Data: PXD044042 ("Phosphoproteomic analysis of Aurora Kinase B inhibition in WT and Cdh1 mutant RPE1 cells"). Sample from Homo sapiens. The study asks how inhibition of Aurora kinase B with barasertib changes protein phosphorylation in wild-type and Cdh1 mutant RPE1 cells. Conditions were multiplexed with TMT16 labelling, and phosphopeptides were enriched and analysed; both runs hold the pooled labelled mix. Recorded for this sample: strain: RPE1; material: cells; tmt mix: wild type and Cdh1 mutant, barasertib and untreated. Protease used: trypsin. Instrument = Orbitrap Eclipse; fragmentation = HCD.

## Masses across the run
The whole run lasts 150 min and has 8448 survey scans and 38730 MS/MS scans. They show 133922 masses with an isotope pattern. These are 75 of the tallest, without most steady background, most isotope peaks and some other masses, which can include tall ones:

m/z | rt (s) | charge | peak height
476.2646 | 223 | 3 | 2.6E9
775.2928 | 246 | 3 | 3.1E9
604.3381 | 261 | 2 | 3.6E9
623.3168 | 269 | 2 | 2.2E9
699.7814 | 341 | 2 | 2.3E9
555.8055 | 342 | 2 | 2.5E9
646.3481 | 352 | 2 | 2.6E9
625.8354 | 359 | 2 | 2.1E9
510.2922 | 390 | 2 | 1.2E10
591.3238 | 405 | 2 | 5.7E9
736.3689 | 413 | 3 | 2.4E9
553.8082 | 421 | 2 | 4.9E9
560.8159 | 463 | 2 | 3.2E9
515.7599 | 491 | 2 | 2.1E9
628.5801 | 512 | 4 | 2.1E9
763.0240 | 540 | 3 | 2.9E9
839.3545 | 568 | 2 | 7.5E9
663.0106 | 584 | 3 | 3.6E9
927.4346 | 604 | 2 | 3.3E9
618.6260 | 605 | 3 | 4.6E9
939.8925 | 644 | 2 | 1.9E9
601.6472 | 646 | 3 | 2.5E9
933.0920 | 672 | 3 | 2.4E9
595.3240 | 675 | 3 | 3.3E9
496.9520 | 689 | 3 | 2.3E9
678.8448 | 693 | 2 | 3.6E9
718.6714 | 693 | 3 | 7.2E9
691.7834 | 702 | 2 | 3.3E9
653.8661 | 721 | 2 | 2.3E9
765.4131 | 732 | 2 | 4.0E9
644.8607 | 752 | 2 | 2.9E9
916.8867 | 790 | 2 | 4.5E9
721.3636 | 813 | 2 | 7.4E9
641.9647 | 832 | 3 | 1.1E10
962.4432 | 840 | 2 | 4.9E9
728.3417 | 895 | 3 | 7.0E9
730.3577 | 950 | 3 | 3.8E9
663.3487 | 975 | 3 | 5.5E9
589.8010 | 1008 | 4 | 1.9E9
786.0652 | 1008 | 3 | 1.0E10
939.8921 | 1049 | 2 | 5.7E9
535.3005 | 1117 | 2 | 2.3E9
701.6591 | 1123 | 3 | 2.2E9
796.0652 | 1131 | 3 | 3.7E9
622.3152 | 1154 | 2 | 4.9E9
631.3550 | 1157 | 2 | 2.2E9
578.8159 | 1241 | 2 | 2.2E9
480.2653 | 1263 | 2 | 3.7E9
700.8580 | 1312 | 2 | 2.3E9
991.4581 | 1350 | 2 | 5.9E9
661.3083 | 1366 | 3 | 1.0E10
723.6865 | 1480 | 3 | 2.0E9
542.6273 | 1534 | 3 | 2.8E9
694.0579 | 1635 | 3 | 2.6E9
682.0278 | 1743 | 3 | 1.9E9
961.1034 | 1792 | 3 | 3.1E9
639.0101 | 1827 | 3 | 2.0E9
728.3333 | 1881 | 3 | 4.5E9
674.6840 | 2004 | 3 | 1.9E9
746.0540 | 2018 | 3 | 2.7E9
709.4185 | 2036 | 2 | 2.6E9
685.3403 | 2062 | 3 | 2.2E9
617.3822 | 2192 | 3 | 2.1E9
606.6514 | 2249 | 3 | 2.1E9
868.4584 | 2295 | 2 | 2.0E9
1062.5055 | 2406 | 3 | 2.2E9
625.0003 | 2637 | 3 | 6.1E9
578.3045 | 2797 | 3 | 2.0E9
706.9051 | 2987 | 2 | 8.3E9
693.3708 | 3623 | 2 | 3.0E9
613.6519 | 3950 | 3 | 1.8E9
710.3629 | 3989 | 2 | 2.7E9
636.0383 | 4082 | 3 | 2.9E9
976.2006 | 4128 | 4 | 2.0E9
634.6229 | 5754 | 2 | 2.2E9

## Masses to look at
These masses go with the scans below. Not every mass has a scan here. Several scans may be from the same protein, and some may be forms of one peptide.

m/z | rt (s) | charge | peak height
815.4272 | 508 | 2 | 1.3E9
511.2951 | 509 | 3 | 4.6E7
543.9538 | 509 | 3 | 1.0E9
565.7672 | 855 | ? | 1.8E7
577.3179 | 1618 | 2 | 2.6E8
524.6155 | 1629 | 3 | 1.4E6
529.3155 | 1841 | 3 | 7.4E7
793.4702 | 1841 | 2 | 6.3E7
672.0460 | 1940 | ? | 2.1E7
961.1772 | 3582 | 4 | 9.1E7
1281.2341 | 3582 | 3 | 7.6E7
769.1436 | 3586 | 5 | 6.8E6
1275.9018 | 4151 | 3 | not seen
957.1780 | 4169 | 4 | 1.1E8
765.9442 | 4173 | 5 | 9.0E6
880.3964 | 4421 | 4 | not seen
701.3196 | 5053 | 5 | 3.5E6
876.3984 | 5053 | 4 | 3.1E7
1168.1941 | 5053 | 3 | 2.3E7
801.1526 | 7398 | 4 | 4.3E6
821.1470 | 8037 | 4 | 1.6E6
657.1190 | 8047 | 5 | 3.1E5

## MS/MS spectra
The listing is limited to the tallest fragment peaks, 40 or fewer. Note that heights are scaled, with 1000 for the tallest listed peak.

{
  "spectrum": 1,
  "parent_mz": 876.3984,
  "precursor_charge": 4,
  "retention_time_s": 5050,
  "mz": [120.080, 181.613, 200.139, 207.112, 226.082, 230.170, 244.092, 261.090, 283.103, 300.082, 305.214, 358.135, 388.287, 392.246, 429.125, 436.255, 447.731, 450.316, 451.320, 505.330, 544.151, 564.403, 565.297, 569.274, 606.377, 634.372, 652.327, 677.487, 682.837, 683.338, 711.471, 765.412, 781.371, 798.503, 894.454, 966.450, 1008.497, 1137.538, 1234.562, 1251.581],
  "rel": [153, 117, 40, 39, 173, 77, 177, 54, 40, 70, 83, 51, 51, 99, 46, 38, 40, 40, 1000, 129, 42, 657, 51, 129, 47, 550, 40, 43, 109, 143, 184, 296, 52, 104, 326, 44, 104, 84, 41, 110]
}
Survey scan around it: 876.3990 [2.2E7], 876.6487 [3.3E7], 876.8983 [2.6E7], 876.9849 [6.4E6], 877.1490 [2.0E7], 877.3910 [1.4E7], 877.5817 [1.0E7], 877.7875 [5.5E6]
Fragment matches:
* 120.080 = immonium F
* 226.082 = int. EN-H2O
* 244.092 = int. EN
* 261.090 = int. EM
* 305.214 = cleaved tag
* 358.135 = int. NEN
* 392.246 = b1
* 451.320 = y1
* 505.330 = b2
* 564.403 = y2
* 606.377 = a3
* 634.372 = b3
* 711.471 = y3
* 765.412 = b4
* 798.503 = y4
* 894.454 = b5
* 1008.497 = b6
* 1137.538 = b7
* 1234.562 = b8-NH3
* 1251.581 = b8
Sequence: [+304.2071]-SLEMENENLVENGADS[+79.9663]DEDDNSFLK[+304.2071], fairly confident, 95%
Source protein: LIM domain and actin-binding protein 1 (LIMA1, Q9UHB6)

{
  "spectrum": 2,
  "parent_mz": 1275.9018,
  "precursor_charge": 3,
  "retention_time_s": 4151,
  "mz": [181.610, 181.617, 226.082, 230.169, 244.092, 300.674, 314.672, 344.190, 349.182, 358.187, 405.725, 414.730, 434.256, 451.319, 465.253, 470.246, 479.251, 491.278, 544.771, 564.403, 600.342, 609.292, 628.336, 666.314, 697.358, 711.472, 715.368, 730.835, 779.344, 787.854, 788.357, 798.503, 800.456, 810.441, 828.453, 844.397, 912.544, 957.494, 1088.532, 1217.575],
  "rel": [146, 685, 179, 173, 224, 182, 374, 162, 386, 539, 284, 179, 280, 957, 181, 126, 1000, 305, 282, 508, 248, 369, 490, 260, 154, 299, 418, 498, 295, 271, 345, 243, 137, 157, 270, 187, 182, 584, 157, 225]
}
Compared with scan 1, this peptide measures about 323.12 Da heavier. Shared peaks include scan 1's y1, y2, y3 and y4. Moved by the same mass: scan 1's b1 to 715.368 (b4 here), b2 to 828.453 (b5 here), b3 to 957.494 (b6 here), b4 to 1088.532 (b7 here), b5 to 1217.575 (b8 here).
Fragment matches:
* 226.082 = int. EN-H2O
* 244.092 = int. EN
* 314.672 = b3++
* 349.182 = b4-H2O++
* 358.187 = b4++
* 405.725 = b5-H2O++
* 414.730 = b5++
* 434.256 = b1
* 451.319 = y1
* 470.246 = b6-H2O++
* 479.251 = b6++
* 491.278 = b2
* 544.771 = b7++
* 564.403 = y2
* 600.342 = a3
* 609.292 = b8++
* 628.336 = b3
* 666.314 = b9++
* 697.358 = b4-H2O
* 711.472 = y3
* 715.368 = b4
* 730.835 = b10++
* 779.344 = b11-NH3++
* 787.854 = b11++
* 788.357 = b11++ M+1
* 798.503 = y4
* 800.456 = a5
* 810.441 = b5-H2O
* 828.453 = b5
* 844.397 = b12++
* 912.544 = y5
* 957.494 = b6
* 1088.532 = b7
* 1217.575 = b8
Sequence: [+304.2071]-EGHSLEMENENLVENGADS[+79.9663]DEDDNSFLK[+304.2071], confident, 99%
Source protein: LIM domain and actin-binding protein 1 (LIMA1, Q9UHB6)

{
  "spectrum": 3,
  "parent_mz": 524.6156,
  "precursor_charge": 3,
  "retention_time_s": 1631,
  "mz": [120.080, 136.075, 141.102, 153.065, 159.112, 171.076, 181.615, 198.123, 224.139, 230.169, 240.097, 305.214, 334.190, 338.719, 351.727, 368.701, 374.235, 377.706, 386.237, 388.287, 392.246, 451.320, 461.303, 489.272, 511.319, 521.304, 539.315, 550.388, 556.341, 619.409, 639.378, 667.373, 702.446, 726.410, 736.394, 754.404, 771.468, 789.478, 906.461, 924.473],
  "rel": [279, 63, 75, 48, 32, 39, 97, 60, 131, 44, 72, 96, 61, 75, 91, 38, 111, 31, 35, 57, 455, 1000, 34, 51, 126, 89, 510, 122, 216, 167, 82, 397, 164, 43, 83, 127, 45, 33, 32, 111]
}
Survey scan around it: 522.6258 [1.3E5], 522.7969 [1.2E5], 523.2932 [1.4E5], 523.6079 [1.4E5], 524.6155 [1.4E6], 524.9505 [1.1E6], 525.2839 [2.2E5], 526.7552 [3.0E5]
Fragment matches:
* 120.080 = immonium F
* 305.214 = cleaved tag
* 392.246 = b1
* 451.320 = y1
* 511.319 = a2
* 521.304 = b2-H2O
* 539.315 = b2
* 550.388 = y2
* 619.409 = y3-H3PO4
* 639.378 = a3
* 667.373 = b3
* 726.410 = a4
* 736.394 = b4-H2O
* 754.404 = b4
* 924.473 = b6-H3PO4
Sequence: [+304.2071]-SFQSTS[+79.9663]VK[+304.2071], fairly confident, 95%
Source protein: LIM domain and actin-binding protein 1 (LIMA1, Q9UHB6)

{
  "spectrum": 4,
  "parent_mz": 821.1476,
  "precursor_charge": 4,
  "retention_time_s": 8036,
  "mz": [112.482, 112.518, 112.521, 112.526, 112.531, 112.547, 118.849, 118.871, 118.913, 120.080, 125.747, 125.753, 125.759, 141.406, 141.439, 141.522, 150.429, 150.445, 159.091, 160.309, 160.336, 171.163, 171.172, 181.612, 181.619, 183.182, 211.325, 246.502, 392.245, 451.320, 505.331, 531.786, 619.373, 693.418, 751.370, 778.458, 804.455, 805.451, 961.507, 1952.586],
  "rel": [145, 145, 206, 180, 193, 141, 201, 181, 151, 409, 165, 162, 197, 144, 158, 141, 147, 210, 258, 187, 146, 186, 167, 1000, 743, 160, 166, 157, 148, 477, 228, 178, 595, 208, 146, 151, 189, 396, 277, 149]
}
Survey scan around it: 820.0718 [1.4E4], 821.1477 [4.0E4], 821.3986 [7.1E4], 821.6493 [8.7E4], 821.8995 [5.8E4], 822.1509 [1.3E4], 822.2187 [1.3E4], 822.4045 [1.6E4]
Fragment matches:
* 120.080 = immonium F
* 159.091 = immonium W
* 392.245 = b1
* 451.320 = y1
* 505.331 = b2
* 619.373 = b3
* 693.418 = y3
* 804.455 = y4-NH3
* 805.451 = b4
* 961.507 = b6-H3PO4
Sequence: [+304.2071]-SLNWS[+79.9663]SFVDNTFAEEFTTQNQK[+304.2071], tentative, 40%; alternatively [+304.2071]-SLNWSS[+79.9663]FVDNTFAEEFTTQNQK[+304.2071], doubtful, 35%; alternatively [+304.2071]-SLNWSSFVDNTFAEEFT[+79.9663]TQNQK[+304.2071], doubtful, 5%; alternatively [+304.2071]-SLNWSSFVDNT[+79.9663]FAEEFTTQNQK[+304.2071], doubtful, 5%; alternatively anything else, doubtful, 15%
The fragments leave the site open.
Source protein: LIM domain and actin-binding protein 1 (LIMA1, Q9UHB6)

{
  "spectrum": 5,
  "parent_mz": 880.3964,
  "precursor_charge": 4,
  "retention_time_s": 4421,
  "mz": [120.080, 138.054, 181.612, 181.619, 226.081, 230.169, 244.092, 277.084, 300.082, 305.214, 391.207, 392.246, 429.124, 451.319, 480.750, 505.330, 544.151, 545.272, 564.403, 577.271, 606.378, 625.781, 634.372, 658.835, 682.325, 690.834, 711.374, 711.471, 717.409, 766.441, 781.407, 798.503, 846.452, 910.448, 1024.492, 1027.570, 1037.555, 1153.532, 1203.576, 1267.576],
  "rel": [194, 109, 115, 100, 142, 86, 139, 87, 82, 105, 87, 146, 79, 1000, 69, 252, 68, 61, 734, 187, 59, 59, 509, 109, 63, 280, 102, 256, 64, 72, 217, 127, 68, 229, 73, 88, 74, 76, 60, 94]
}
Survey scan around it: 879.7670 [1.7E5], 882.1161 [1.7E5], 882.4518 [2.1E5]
Relative to scan 1, this peptide measures about 15.99 Da heavier. Shared peaks include that scan's b1, b2, b3, y1, y2, y3 and y4. Shifted by that mass: that scan's b4 to 781.407, b5 to 910.448, b6 to 1024.492, b7 to 1153.532, b8 to 1267.576.
Fragment matches:
* 120.080 = immonium F
* 226.081 = int. EN-H2O
* 244.092 = int. EN
* 277.084 = int. EM[+15.9949]
* 305.214 = cleaved tag
* 392.246 = b1
* 451.319 = y1
* 505.330 = b2
* 564.403 = y2
* 606.378 = a3
* 634.372 = b3
* 711.471 = y3
* 717.409 = b4-CH4SO
* 781.407 = b4
* 798.503 = y4
* 846.452 = b5-CH4SO
* 910.448 = b5
* 1024.492 = b6
* 1027.570 = y6
* 1153.532 = b7
* 1203.576 = b8-CH4SO
* 1267.576 = b8
Sequence: [+304.2071]-SLEM[+15.9949]ENENLVENGADS[+79.9663]DEDDNSFLK[+304.2071], confident, 99%
Source protein: LIM domain and actin-binding protein 1 (LIMA1, Q9UHB6)

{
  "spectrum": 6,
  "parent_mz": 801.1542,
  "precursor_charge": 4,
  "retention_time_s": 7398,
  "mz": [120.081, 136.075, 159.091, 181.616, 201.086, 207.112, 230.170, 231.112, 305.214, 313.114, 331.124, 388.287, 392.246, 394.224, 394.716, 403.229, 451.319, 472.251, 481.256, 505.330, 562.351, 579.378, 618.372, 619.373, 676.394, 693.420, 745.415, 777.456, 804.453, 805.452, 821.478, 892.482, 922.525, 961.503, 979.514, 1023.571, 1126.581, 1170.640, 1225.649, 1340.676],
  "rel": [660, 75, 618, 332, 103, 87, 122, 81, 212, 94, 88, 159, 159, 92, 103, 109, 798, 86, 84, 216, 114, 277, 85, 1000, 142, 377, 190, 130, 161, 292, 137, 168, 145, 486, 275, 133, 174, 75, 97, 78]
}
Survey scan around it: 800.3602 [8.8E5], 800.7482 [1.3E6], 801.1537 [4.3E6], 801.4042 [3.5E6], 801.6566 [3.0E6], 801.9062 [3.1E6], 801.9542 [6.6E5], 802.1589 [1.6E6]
Fragment matches:
* 120.081 = immonium F
* 159.091 = immonium W
* 201.086 = int. AE
* 305.214 = cleaved tag
* 313.114 = int. DNT-H2O
* 331.124 = int. DNT
* 392.246 = b1
* 451.319 = y1
* 505.330 = b2
* 562.351 = y2-NH3
* 579.378 = y2
* 619.373 = b3
* 676.394 = y3-NH3
* 693.420 = y3
* 777.456 = a4
* 804.453 = y4-NH3
* 805.452 = b4
* 821.478 = y4
* 892.482 = b5
* 922.525 = y5
* 961.503 = b6-H2O
* 979.514 = b6
* 1023.571 = y6
* 1126.581 = b7
* 1170.640 = y7
* 1225.649 = b8
* 1340.676 = b9
Sequence: [+304.2071]-SLNWSSFVDNTFAEEFTTQNQK[+304.2071], confident, 99%
Source protein: LIM domain and actin-binding protein 1 (LIMA1, Q9UHB6)

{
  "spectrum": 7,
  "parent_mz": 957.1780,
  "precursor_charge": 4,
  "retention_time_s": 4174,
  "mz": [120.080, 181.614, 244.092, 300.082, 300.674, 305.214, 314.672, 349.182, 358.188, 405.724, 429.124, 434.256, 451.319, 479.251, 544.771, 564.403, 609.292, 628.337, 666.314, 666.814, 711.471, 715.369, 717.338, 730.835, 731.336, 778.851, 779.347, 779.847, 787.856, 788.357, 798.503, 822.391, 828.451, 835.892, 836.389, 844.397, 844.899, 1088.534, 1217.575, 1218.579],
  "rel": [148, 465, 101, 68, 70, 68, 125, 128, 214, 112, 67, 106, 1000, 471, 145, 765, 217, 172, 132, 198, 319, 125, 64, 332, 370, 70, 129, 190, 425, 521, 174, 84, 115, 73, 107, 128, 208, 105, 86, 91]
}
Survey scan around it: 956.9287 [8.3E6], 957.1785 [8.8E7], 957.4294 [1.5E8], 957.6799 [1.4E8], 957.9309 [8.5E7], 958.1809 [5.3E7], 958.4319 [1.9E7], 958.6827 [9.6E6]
The same neutral mass as scan 2, in a different charge state and at about the same time. The peaks in common include that scan's b9++, b10++, b11++, b12++, y1, y2, y3 and y4.
Fragment matches:
* 120.080 = immonium F
* 244.092 = int. EN
* 305.214 = cleaved tag
* 314.672 = b3++
* 349.182 = b4-H2O++
* 358.188 = b4++
* 405.724 = b5-H2O++
* 434.256 = b1
* 451.319 = y1
* 479.251 = b6++
* 544.771 = b7++
* 564.403 = y2
* 609.292 = b8++
* 628.337 = b3
* 666.314 = b9++
* 666.814 = b9++ M+1
* 711.471 = y3
* 715.369 = b4
* 730.835 = b10++
* 731.336 = b10++ M+1
* 778.851 = b11-H2O++
* 779.347 = b11-NH3++
* 779.847 = b11-NH3++ M+1
* 787.856 = b11++
* 788.357 = b11++ M+1
* 798.503 = y4
* 828.451 = b5
* 835.892 = b12-NH3++
* 836.389 = b12-NH3++ M+1
* 844.397 = b12++
* 844.899 = b12++ M+1
* 1088.534 = b7
* 1217.575 = b8
* 1218.579 = b8 M+1
Sequence: [+304.2071]-EGHSLEMENENLVENGADS[+79.9663]DEDDNSFLK[+304.2071], fairly confident, 95%
Source protein: LIM domain and actin-binding protein 1 (LIMA1, Q9UHB6)

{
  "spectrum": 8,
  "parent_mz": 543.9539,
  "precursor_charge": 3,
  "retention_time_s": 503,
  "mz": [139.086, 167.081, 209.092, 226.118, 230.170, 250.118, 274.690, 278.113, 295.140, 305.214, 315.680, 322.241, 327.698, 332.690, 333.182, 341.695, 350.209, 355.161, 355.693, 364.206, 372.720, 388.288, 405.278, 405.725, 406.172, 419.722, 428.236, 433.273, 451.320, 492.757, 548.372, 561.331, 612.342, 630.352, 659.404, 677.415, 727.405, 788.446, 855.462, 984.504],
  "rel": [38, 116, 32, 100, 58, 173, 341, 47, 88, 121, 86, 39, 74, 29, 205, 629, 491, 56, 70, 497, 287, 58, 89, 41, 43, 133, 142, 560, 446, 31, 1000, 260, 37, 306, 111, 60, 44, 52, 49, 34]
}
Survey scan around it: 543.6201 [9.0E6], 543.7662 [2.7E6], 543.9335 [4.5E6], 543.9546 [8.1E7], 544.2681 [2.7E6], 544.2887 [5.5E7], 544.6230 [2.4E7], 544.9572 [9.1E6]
Fragment matches:
* 226.118 = int. PQ
* 274.690 = y2++
* 305.214 = cleaved tag
* 355.161 = int. PQE
* 405.278 = a1
* 433.273 = b1
* 451.320 = y1
* 548.372 = y2
* 561.331 = b2
* 630.352 = b3-H3PO4
* 659.404 = y3-H2O
* 677.415 = y3
* 727.405 = b4-H3PO4
* 788.446 = y4-NH3
* 855.462 = b5-H3PO4
* 984.504 = b6-H3PO4
Sequence: [+304.2071]-QQS[+79.9663]PQEPK[+304.2071], confident, 99%
Source protein: LIM domain and actin-binding protein 1 (LIMA1, Q9UHB6)

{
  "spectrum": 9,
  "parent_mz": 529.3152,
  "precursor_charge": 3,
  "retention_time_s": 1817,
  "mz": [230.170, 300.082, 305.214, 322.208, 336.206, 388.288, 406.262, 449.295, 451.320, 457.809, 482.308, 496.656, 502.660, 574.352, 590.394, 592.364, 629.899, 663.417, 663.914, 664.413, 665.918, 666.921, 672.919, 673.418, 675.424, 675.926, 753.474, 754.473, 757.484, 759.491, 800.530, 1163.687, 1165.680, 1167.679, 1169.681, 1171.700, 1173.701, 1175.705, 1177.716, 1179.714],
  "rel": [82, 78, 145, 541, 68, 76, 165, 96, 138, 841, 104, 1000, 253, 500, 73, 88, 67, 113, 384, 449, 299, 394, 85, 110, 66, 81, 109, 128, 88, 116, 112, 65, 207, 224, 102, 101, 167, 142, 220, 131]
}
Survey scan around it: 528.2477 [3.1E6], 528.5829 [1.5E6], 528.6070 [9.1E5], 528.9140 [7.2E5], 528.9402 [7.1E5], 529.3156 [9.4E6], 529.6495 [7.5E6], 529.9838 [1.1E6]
Fragment matches:
* 305.214 = cleaved tag
* 406.262 = b1
* 449.295 = y5-NH3++
* 451.320 = y1
* 457.809 = y5++
* 496.656 = p-H3PO4+++
* 574.352 = b3-H3PO4
* 590.394 = y2-NH3
* 800.530 = y4-NH3
Sequence: [+304.2071]-TVS[+79.9663]PPIRK[+304.2071], fairly confident, 90%
Source protein: LIM domain and actin-binding protein 1 (LIMA1, Q9UHB6)

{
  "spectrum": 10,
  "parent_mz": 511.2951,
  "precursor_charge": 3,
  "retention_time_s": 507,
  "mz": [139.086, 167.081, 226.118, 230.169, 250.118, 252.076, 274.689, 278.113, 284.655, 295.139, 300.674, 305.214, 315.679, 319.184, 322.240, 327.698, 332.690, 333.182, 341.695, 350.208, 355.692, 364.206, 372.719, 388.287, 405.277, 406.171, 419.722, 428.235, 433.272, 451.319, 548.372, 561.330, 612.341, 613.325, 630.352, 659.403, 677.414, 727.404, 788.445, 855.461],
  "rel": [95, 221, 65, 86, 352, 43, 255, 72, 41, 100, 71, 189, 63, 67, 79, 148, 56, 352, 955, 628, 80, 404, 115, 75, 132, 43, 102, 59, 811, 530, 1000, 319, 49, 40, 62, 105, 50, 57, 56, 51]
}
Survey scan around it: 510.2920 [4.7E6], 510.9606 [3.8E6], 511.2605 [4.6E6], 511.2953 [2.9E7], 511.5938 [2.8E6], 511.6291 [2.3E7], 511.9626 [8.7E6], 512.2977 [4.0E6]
Compared with scan 8, this peptide measures about 97.98 Da lighter. Shared peaks include scan 8's b1, b2, y1, y2, y2++ and y3.
Fragment matches:
* 139.086 = int. S[-18.0106]P-CO
* 167.081 = int. S[-18.0106]P
* 226.118 = int. PQ
* 274.689 = y2++
* 295.139 = int. QS[-18.0106]P
* 305.214 = cleaved tag
* 405.277 = a1
* 433.272 = b1
* 451.319 = y1
* 548.372 = y2
* 561.330 = b2
* 612.341 = b3-H2O
* 613.325 = b3-NH3
* 630.352 = b3
* 659.403 = y3-H2O
* 677.414 = y3
* 727.404 = b4
* 788.445 = y4-NH3
* 855.461 = b5
Sequence: [+304.2071]-QQS[-18.0106]PQEPK[+304.2071], fairly confident, 90%
Source protein: LIM domain and actin-binding protein 1 (LIMA1, Q9UHB6)

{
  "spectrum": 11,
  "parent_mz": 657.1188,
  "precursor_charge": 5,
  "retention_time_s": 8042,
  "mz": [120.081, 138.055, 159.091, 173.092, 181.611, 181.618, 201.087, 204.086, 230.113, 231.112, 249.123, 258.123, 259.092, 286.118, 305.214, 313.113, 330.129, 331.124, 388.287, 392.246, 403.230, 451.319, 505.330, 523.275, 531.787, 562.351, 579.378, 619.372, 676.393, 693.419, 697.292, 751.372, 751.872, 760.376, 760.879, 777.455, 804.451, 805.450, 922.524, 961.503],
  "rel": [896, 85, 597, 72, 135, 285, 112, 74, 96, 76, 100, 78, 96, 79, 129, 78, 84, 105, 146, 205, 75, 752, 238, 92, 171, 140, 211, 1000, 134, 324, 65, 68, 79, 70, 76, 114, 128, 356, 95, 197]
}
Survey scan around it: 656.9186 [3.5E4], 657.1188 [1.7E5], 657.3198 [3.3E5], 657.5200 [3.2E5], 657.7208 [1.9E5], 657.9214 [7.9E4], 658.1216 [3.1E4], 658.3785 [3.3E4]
Fragment matches:
* 120.081 = immonium F
* 159.091 = immonium W
* 173.092 = int. AE-CO
* 201.087 = int. AE
* 230.113 = int. TQ
* 231.112 = int. TF-H2O
* 249.123 = int. TF
* 259.092 = int. EE
* 305.214 = cleaved tag
* 313.113 = int. DNT-H2O
* 330.129 = int. AEE
* 331.124 = int. DNT
* 392.246 = b1
* 451.319 = y1
* 505.330 = b2
* 562.351 = y2-NH3
* 579.378 = y2
* 619.372 = b3
* 676.393 = y3-NH3
* 693.419 = y3
* 777.455 = a4
* 804.451 = y4-NH3
* 805.450 = b4
* 922.524 = y5
* 961.503 = b6-H3PO4
Sequence: [+304.2071]-SLNWSS[+79.9663]FVDNTFAEEFTTQNQK[+304.2071], tentative, 40%; alternatively [+304.2071]-SLNWS[+79.9663]SFVDNTFAEEFTTQNQK[+304.2071], tentative, 40%; alternatively [+304.2071]-SLNWSSFVDNT[+79.9663]FAEEFTTQNQK[+304.2071], doubtful, 5%; alternatively anything else, doubtful, 15%
The fragments leave the site open.
Source protein: LIM domain and actin-binding protein 1 (LIMA1, Q9UHB6)

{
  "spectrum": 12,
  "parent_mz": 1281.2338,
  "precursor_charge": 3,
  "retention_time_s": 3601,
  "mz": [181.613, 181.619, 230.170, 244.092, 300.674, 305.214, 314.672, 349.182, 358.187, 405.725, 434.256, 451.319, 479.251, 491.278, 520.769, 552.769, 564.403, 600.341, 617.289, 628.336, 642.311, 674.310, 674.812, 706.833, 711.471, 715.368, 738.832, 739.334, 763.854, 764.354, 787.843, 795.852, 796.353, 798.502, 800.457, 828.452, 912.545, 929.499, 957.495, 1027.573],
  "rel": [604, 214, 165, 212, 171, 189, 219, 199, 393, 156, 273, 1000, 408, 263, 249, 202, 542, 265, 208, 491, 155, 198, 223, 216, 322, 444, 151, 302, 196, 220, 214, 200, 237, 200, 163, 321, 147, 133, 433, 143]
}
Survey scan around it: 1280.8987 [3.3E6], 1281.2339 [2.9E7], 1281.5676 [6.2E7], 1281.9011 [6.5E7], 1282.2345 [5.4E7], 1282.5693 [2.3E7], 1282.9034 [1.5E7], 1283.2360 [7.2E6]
Relative to scan 2, this peptide measures about 16.00 Da heavier. The peaks in common include that scan's b5, b6, b6++, y1, y2, y3, y4 and y5. Shifted by that mass, divided by the ion's charge: scan 2's b7++ to 552.769, b8++ to 617.289, b9++ to 674.310, b10++ to 738.832, b11++ to 795.852.
Fragment matches:
* 244.092 = int. EN
* 305.214 = cleaved tag
* 314.672 = b3++
* 349.182 = b4-H2O++
* 358.187 = b4++
* 405.725 = b5-H2O++
* 434.256 = b1
* 451.319 = y1
* 479.251 = b6++
* 491.278 = b2
* 552.769 = b7++
* 564.403 = y2
* 600.341 = a3
* 617.289 = b8++
* 628.336 = b3
* 674.310 = b9++
* 674.812 = b9++ M+1
* 711.471 = y3
* 715.368 = b4
* 738.832 = b10++
* 795.852 = b11++
* 796.353 = b11++ M+1
* 798.502 = y4
* 800.457 = a5
* 828.452 = b5
* 912.545 = y5
* 929.499 = a6
* 957.495 = b6
* 1027.573 = y6
Sequence: [+304.2071]-EGHSLEM[+15.9949]ENENLVENGADS[+79.9663]DEDDNSFLK[+304.2071], confident, 99%
Source protein: LIM domain and actin-binding protein 1 (LIMA1, Q9UHB6)

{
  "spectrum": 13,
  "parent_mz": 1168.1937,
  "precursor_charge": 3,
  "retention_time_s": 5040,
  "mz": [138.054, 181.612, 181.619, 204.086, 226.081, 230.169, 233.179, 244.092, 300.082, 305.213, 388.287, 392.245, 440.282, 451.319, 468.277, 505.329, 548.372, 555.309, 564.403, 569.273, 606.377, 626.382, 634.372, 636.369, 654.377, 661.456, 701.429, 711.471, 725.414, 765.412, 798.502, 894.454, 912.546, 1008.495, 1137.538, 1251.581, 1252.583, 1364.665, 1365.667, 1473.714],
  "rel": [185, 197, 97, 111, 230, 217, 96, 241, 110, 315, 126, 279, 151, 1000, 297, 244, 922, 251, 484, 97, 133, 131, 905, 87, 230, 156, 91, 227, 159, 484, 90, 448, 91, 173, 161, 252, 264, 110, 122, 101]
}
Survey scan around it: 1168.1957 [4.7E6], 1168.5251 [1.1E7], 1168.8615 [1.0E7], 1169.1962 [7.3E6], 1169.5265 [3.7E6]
Same neutral mass as scan 1, at another charge and at about the same time. Shared peaks include that scan's b5, b6, b7, b8, y1, y2, y3 and y4.
Fragment matches:
* 226.081 = int. EN-H2O
* 244.092 = int. EN
* 305.213 = cleaved tag
* 392.245 = b1
* 451.319 = y1
* 505.329 = b2
* 564.403 = y2
* 606.377 = a3
* 634.372 = b3
* 711.471 = y3
* 765.412 = b4
* 798.502 = y4
* 894.454 = b5
* 912.546 = y5
* 1008.495 = b6
* 1137.538 = b7
* 1251.581 = b8
* 1252.583 = b8 M+1
* 1364.665 = b9
* 1365.667 = b9 M+1
Sequence: [+304.2071]-SLEMENENLVENGADS[+79.9663]DEDDNSFLK[+304.2071], confident, 99%
Source protein: LIM domain and actin-binding protein 1 (LIMA1, Q9UHB6)

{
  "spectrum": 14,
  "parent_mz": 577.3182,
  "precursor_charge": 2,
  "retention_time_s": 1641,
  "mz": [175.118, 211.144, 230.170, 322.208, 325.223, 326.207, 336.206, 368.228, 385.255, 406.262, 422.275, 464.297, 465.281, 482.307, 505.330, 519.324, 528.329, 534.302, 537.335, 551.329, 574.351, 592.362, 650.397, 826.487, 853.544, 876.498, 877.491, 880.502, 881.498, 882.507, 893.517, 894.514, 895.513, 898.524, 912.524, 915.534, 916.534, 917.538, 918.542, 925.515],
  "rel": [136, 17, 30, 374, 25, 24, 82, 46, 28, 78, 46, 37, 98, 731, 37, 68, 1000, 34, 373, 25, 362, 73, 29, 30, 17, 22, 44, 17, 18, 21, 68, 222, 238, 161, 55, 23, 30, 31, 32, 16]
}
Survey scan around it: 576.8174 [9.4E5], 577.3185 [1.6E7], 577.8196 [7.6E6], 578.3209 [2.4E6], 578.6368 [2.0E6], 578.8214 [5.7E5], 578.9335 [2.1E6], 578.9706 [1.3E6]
Fragment matches:
* 175.118 = y1
* 211.144 = int. PI
* 368.228 = y3-NH3
* 385.255 = y3
* 406.262 = b1
* 464.297 = y4-H2O
* 465.281 = y4-NH3
* 482.307 = y4
* 505.330 = b2
* 528.329 = p-H3PO4++
* 551.329 = y5-H3PO4
* 574.351 = b3-H3PO4
* 650.397 = y6-H3PO4
Sequence: [+304.2071]-TVS[+79.9663]PPIR, fairly confident, 95%
Source protein: LIM domain and actin-binding protein 1 (LIMA1, Q9UHB6)

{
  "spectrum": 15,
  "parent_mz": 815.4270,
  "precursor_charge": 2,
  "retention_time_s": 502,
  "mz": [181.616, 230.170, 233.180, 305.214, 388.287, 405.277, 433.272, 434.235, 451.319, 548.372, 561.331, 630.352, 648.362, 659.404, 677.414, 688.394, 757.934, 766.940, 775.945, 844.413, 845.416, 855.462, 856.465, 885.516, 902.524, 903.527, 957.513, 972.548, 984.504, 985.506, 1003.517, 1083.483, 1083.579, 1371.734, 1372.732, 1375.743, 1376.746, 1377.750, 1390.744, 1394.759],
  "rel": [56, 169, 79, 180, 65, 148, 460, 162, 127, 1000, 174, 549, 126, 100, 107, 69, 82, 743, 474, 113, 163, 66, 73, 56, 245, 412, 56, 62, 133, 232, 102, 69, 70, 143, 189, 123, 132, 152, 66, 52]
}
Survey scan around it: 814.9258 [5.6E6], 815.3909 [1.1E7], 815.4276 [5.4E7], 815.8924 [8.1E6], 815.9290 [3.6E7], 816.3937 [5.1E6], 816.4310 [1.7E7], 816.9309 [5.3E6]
The same neutral mass as scan 8, in a different charge state and at about the same time. The peaks in common include that scan's b1, b2, y1, y2 and y3.
Fragment matches:
* 305.214 = cleaved tag
* 405.277 = a1
* 433.272 = b1
* 451.319 = y1
* 548.372 = y2
* 561.331 = b2
* 630.352 = b3-H3PO4
* 659.404 = y3-H2O
* 677.414 = y3
* 855.462 = b5-H3PO4
* 856.465 = b5-H3PO4 M+1
* 902.524 = y5
* 984.504 = b6-H3PO4
Sequence: [+304.2071]-QQS[+79.9663]PQEPK[+304.2071], confident, 99%
Source protein: LIM domain and actin-binding protein 1 (LIMA1, Q9UHB6)

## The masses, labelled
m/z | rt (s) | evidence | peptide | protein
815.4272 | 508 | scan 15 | [+304.2071]-QQS[+79.9663]PQEPK[+304.2071] | LIMA1
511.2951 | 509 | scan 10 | [+304.2071]-QQS[-18.0106]PQEPK[+304.2071] | LIMA1
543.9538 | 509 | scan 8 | [+304.2071]-QQS[+79.9663]PQEPK[+304.2071] | LIMA1
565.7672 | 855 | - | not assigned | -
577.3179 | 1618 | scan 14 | [+304.2071]-TVS[+79.9663]PPIR | LIMA1
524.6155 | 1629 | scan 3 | [+304.2071]-SFQSTS[+79.9663]VK[+304.2071] | LIMA1
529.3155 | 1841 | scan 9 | [+304.2071]-TVS[+79.9663]PPIRK[+304.2071] | LIMA1
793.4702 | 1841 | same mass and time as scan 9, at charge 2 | [+304.2071]-TVS[+79.9663]PPIRK[+304.2071] | LIMA1
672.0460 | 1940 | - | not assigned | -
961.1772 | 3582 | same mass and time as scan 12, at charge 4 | [+304.2071]-EGHSLEM[+15.9949]ENENLVENGADS[+79.9663]DEDDNSFLK[+304.2071] | LIMA1
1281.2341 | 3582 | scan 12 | [+304.2071]-EGHSLEM[+15.9949]ENENLVENGADS[+79.9663]DEDDNSFLK[+304.2071] | LIMA1
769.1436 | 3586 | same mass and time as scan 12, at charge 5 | [+304.2071]-EGHSLEM[+15.9949]ENENLVENGADS[+79.9663]DEDDNSFLK[+304.2071] | LIMA1
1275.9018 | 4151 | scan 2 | [+304.2071]-EGHSLEMENENLVENGADS[+79.9663]DEDDNSFLK[+304.2071] | LIMA1
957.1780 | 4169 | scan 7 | [+304.2071]-EGHSLEMENENLVENGADS[+79.9663]DEDDNSFLK[+304.2071] | LIMA1
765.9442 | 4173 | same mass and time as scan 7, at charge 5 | [+304.2071]-EGHSLEMENENLVENGADS[+79.9663]DEDDNSFLK[+304.2071] | LIMA1
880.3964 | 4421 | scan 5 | [+304.2071]-SLEM[+15.9949]ENENLVENGADS[+79.9663]DEDDNSFLK[+304.2071] | LIMA1
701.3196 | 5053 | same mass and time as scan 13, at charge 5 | [+304.2071]-SLEMENENLVENGADS[+79.9663]DEDDNSFLK[+304.2071] | LIMA1
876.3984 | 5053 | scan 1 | [+304.2071]-SLEMENENLVENGADS[+79.9663]DEDDNSFLK[+304.2071] | LIMA1
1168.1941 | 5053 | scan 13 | [+304.2071]-SLEMENENLVENGADS[+79.9663]DEDDNSFLK[+304.2071] | LIMA1
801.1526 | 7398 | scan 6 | [+304.2071]-SLNWSSFVDNTFAEEFTTQNQK[+304.2071] | LIMA1
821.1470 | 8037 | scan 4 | [+304.2071]-SLNWS[+79.9663]SFVDNTFAEEFTTQNQK[+304.2071] (site uncertain) | LIMA1
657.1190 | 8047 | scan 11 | [+304.2071]-SLNWSS[+79.9663]FVDNTFAEEFTTQNQK[+304.2071] (site uncertain) | LIMA1

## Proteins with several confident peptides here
- Scans 1, 2, 3, 4, 5, 6, 7, 8, 9, 10, 11, 12, 13, 14 and 15: 7 peptides of LIM domain and actin-binding protein 1 (LIMA1, Q9UHB6). These scans cover residues 596-603, 607-614 and 668-725 of its 759 residues.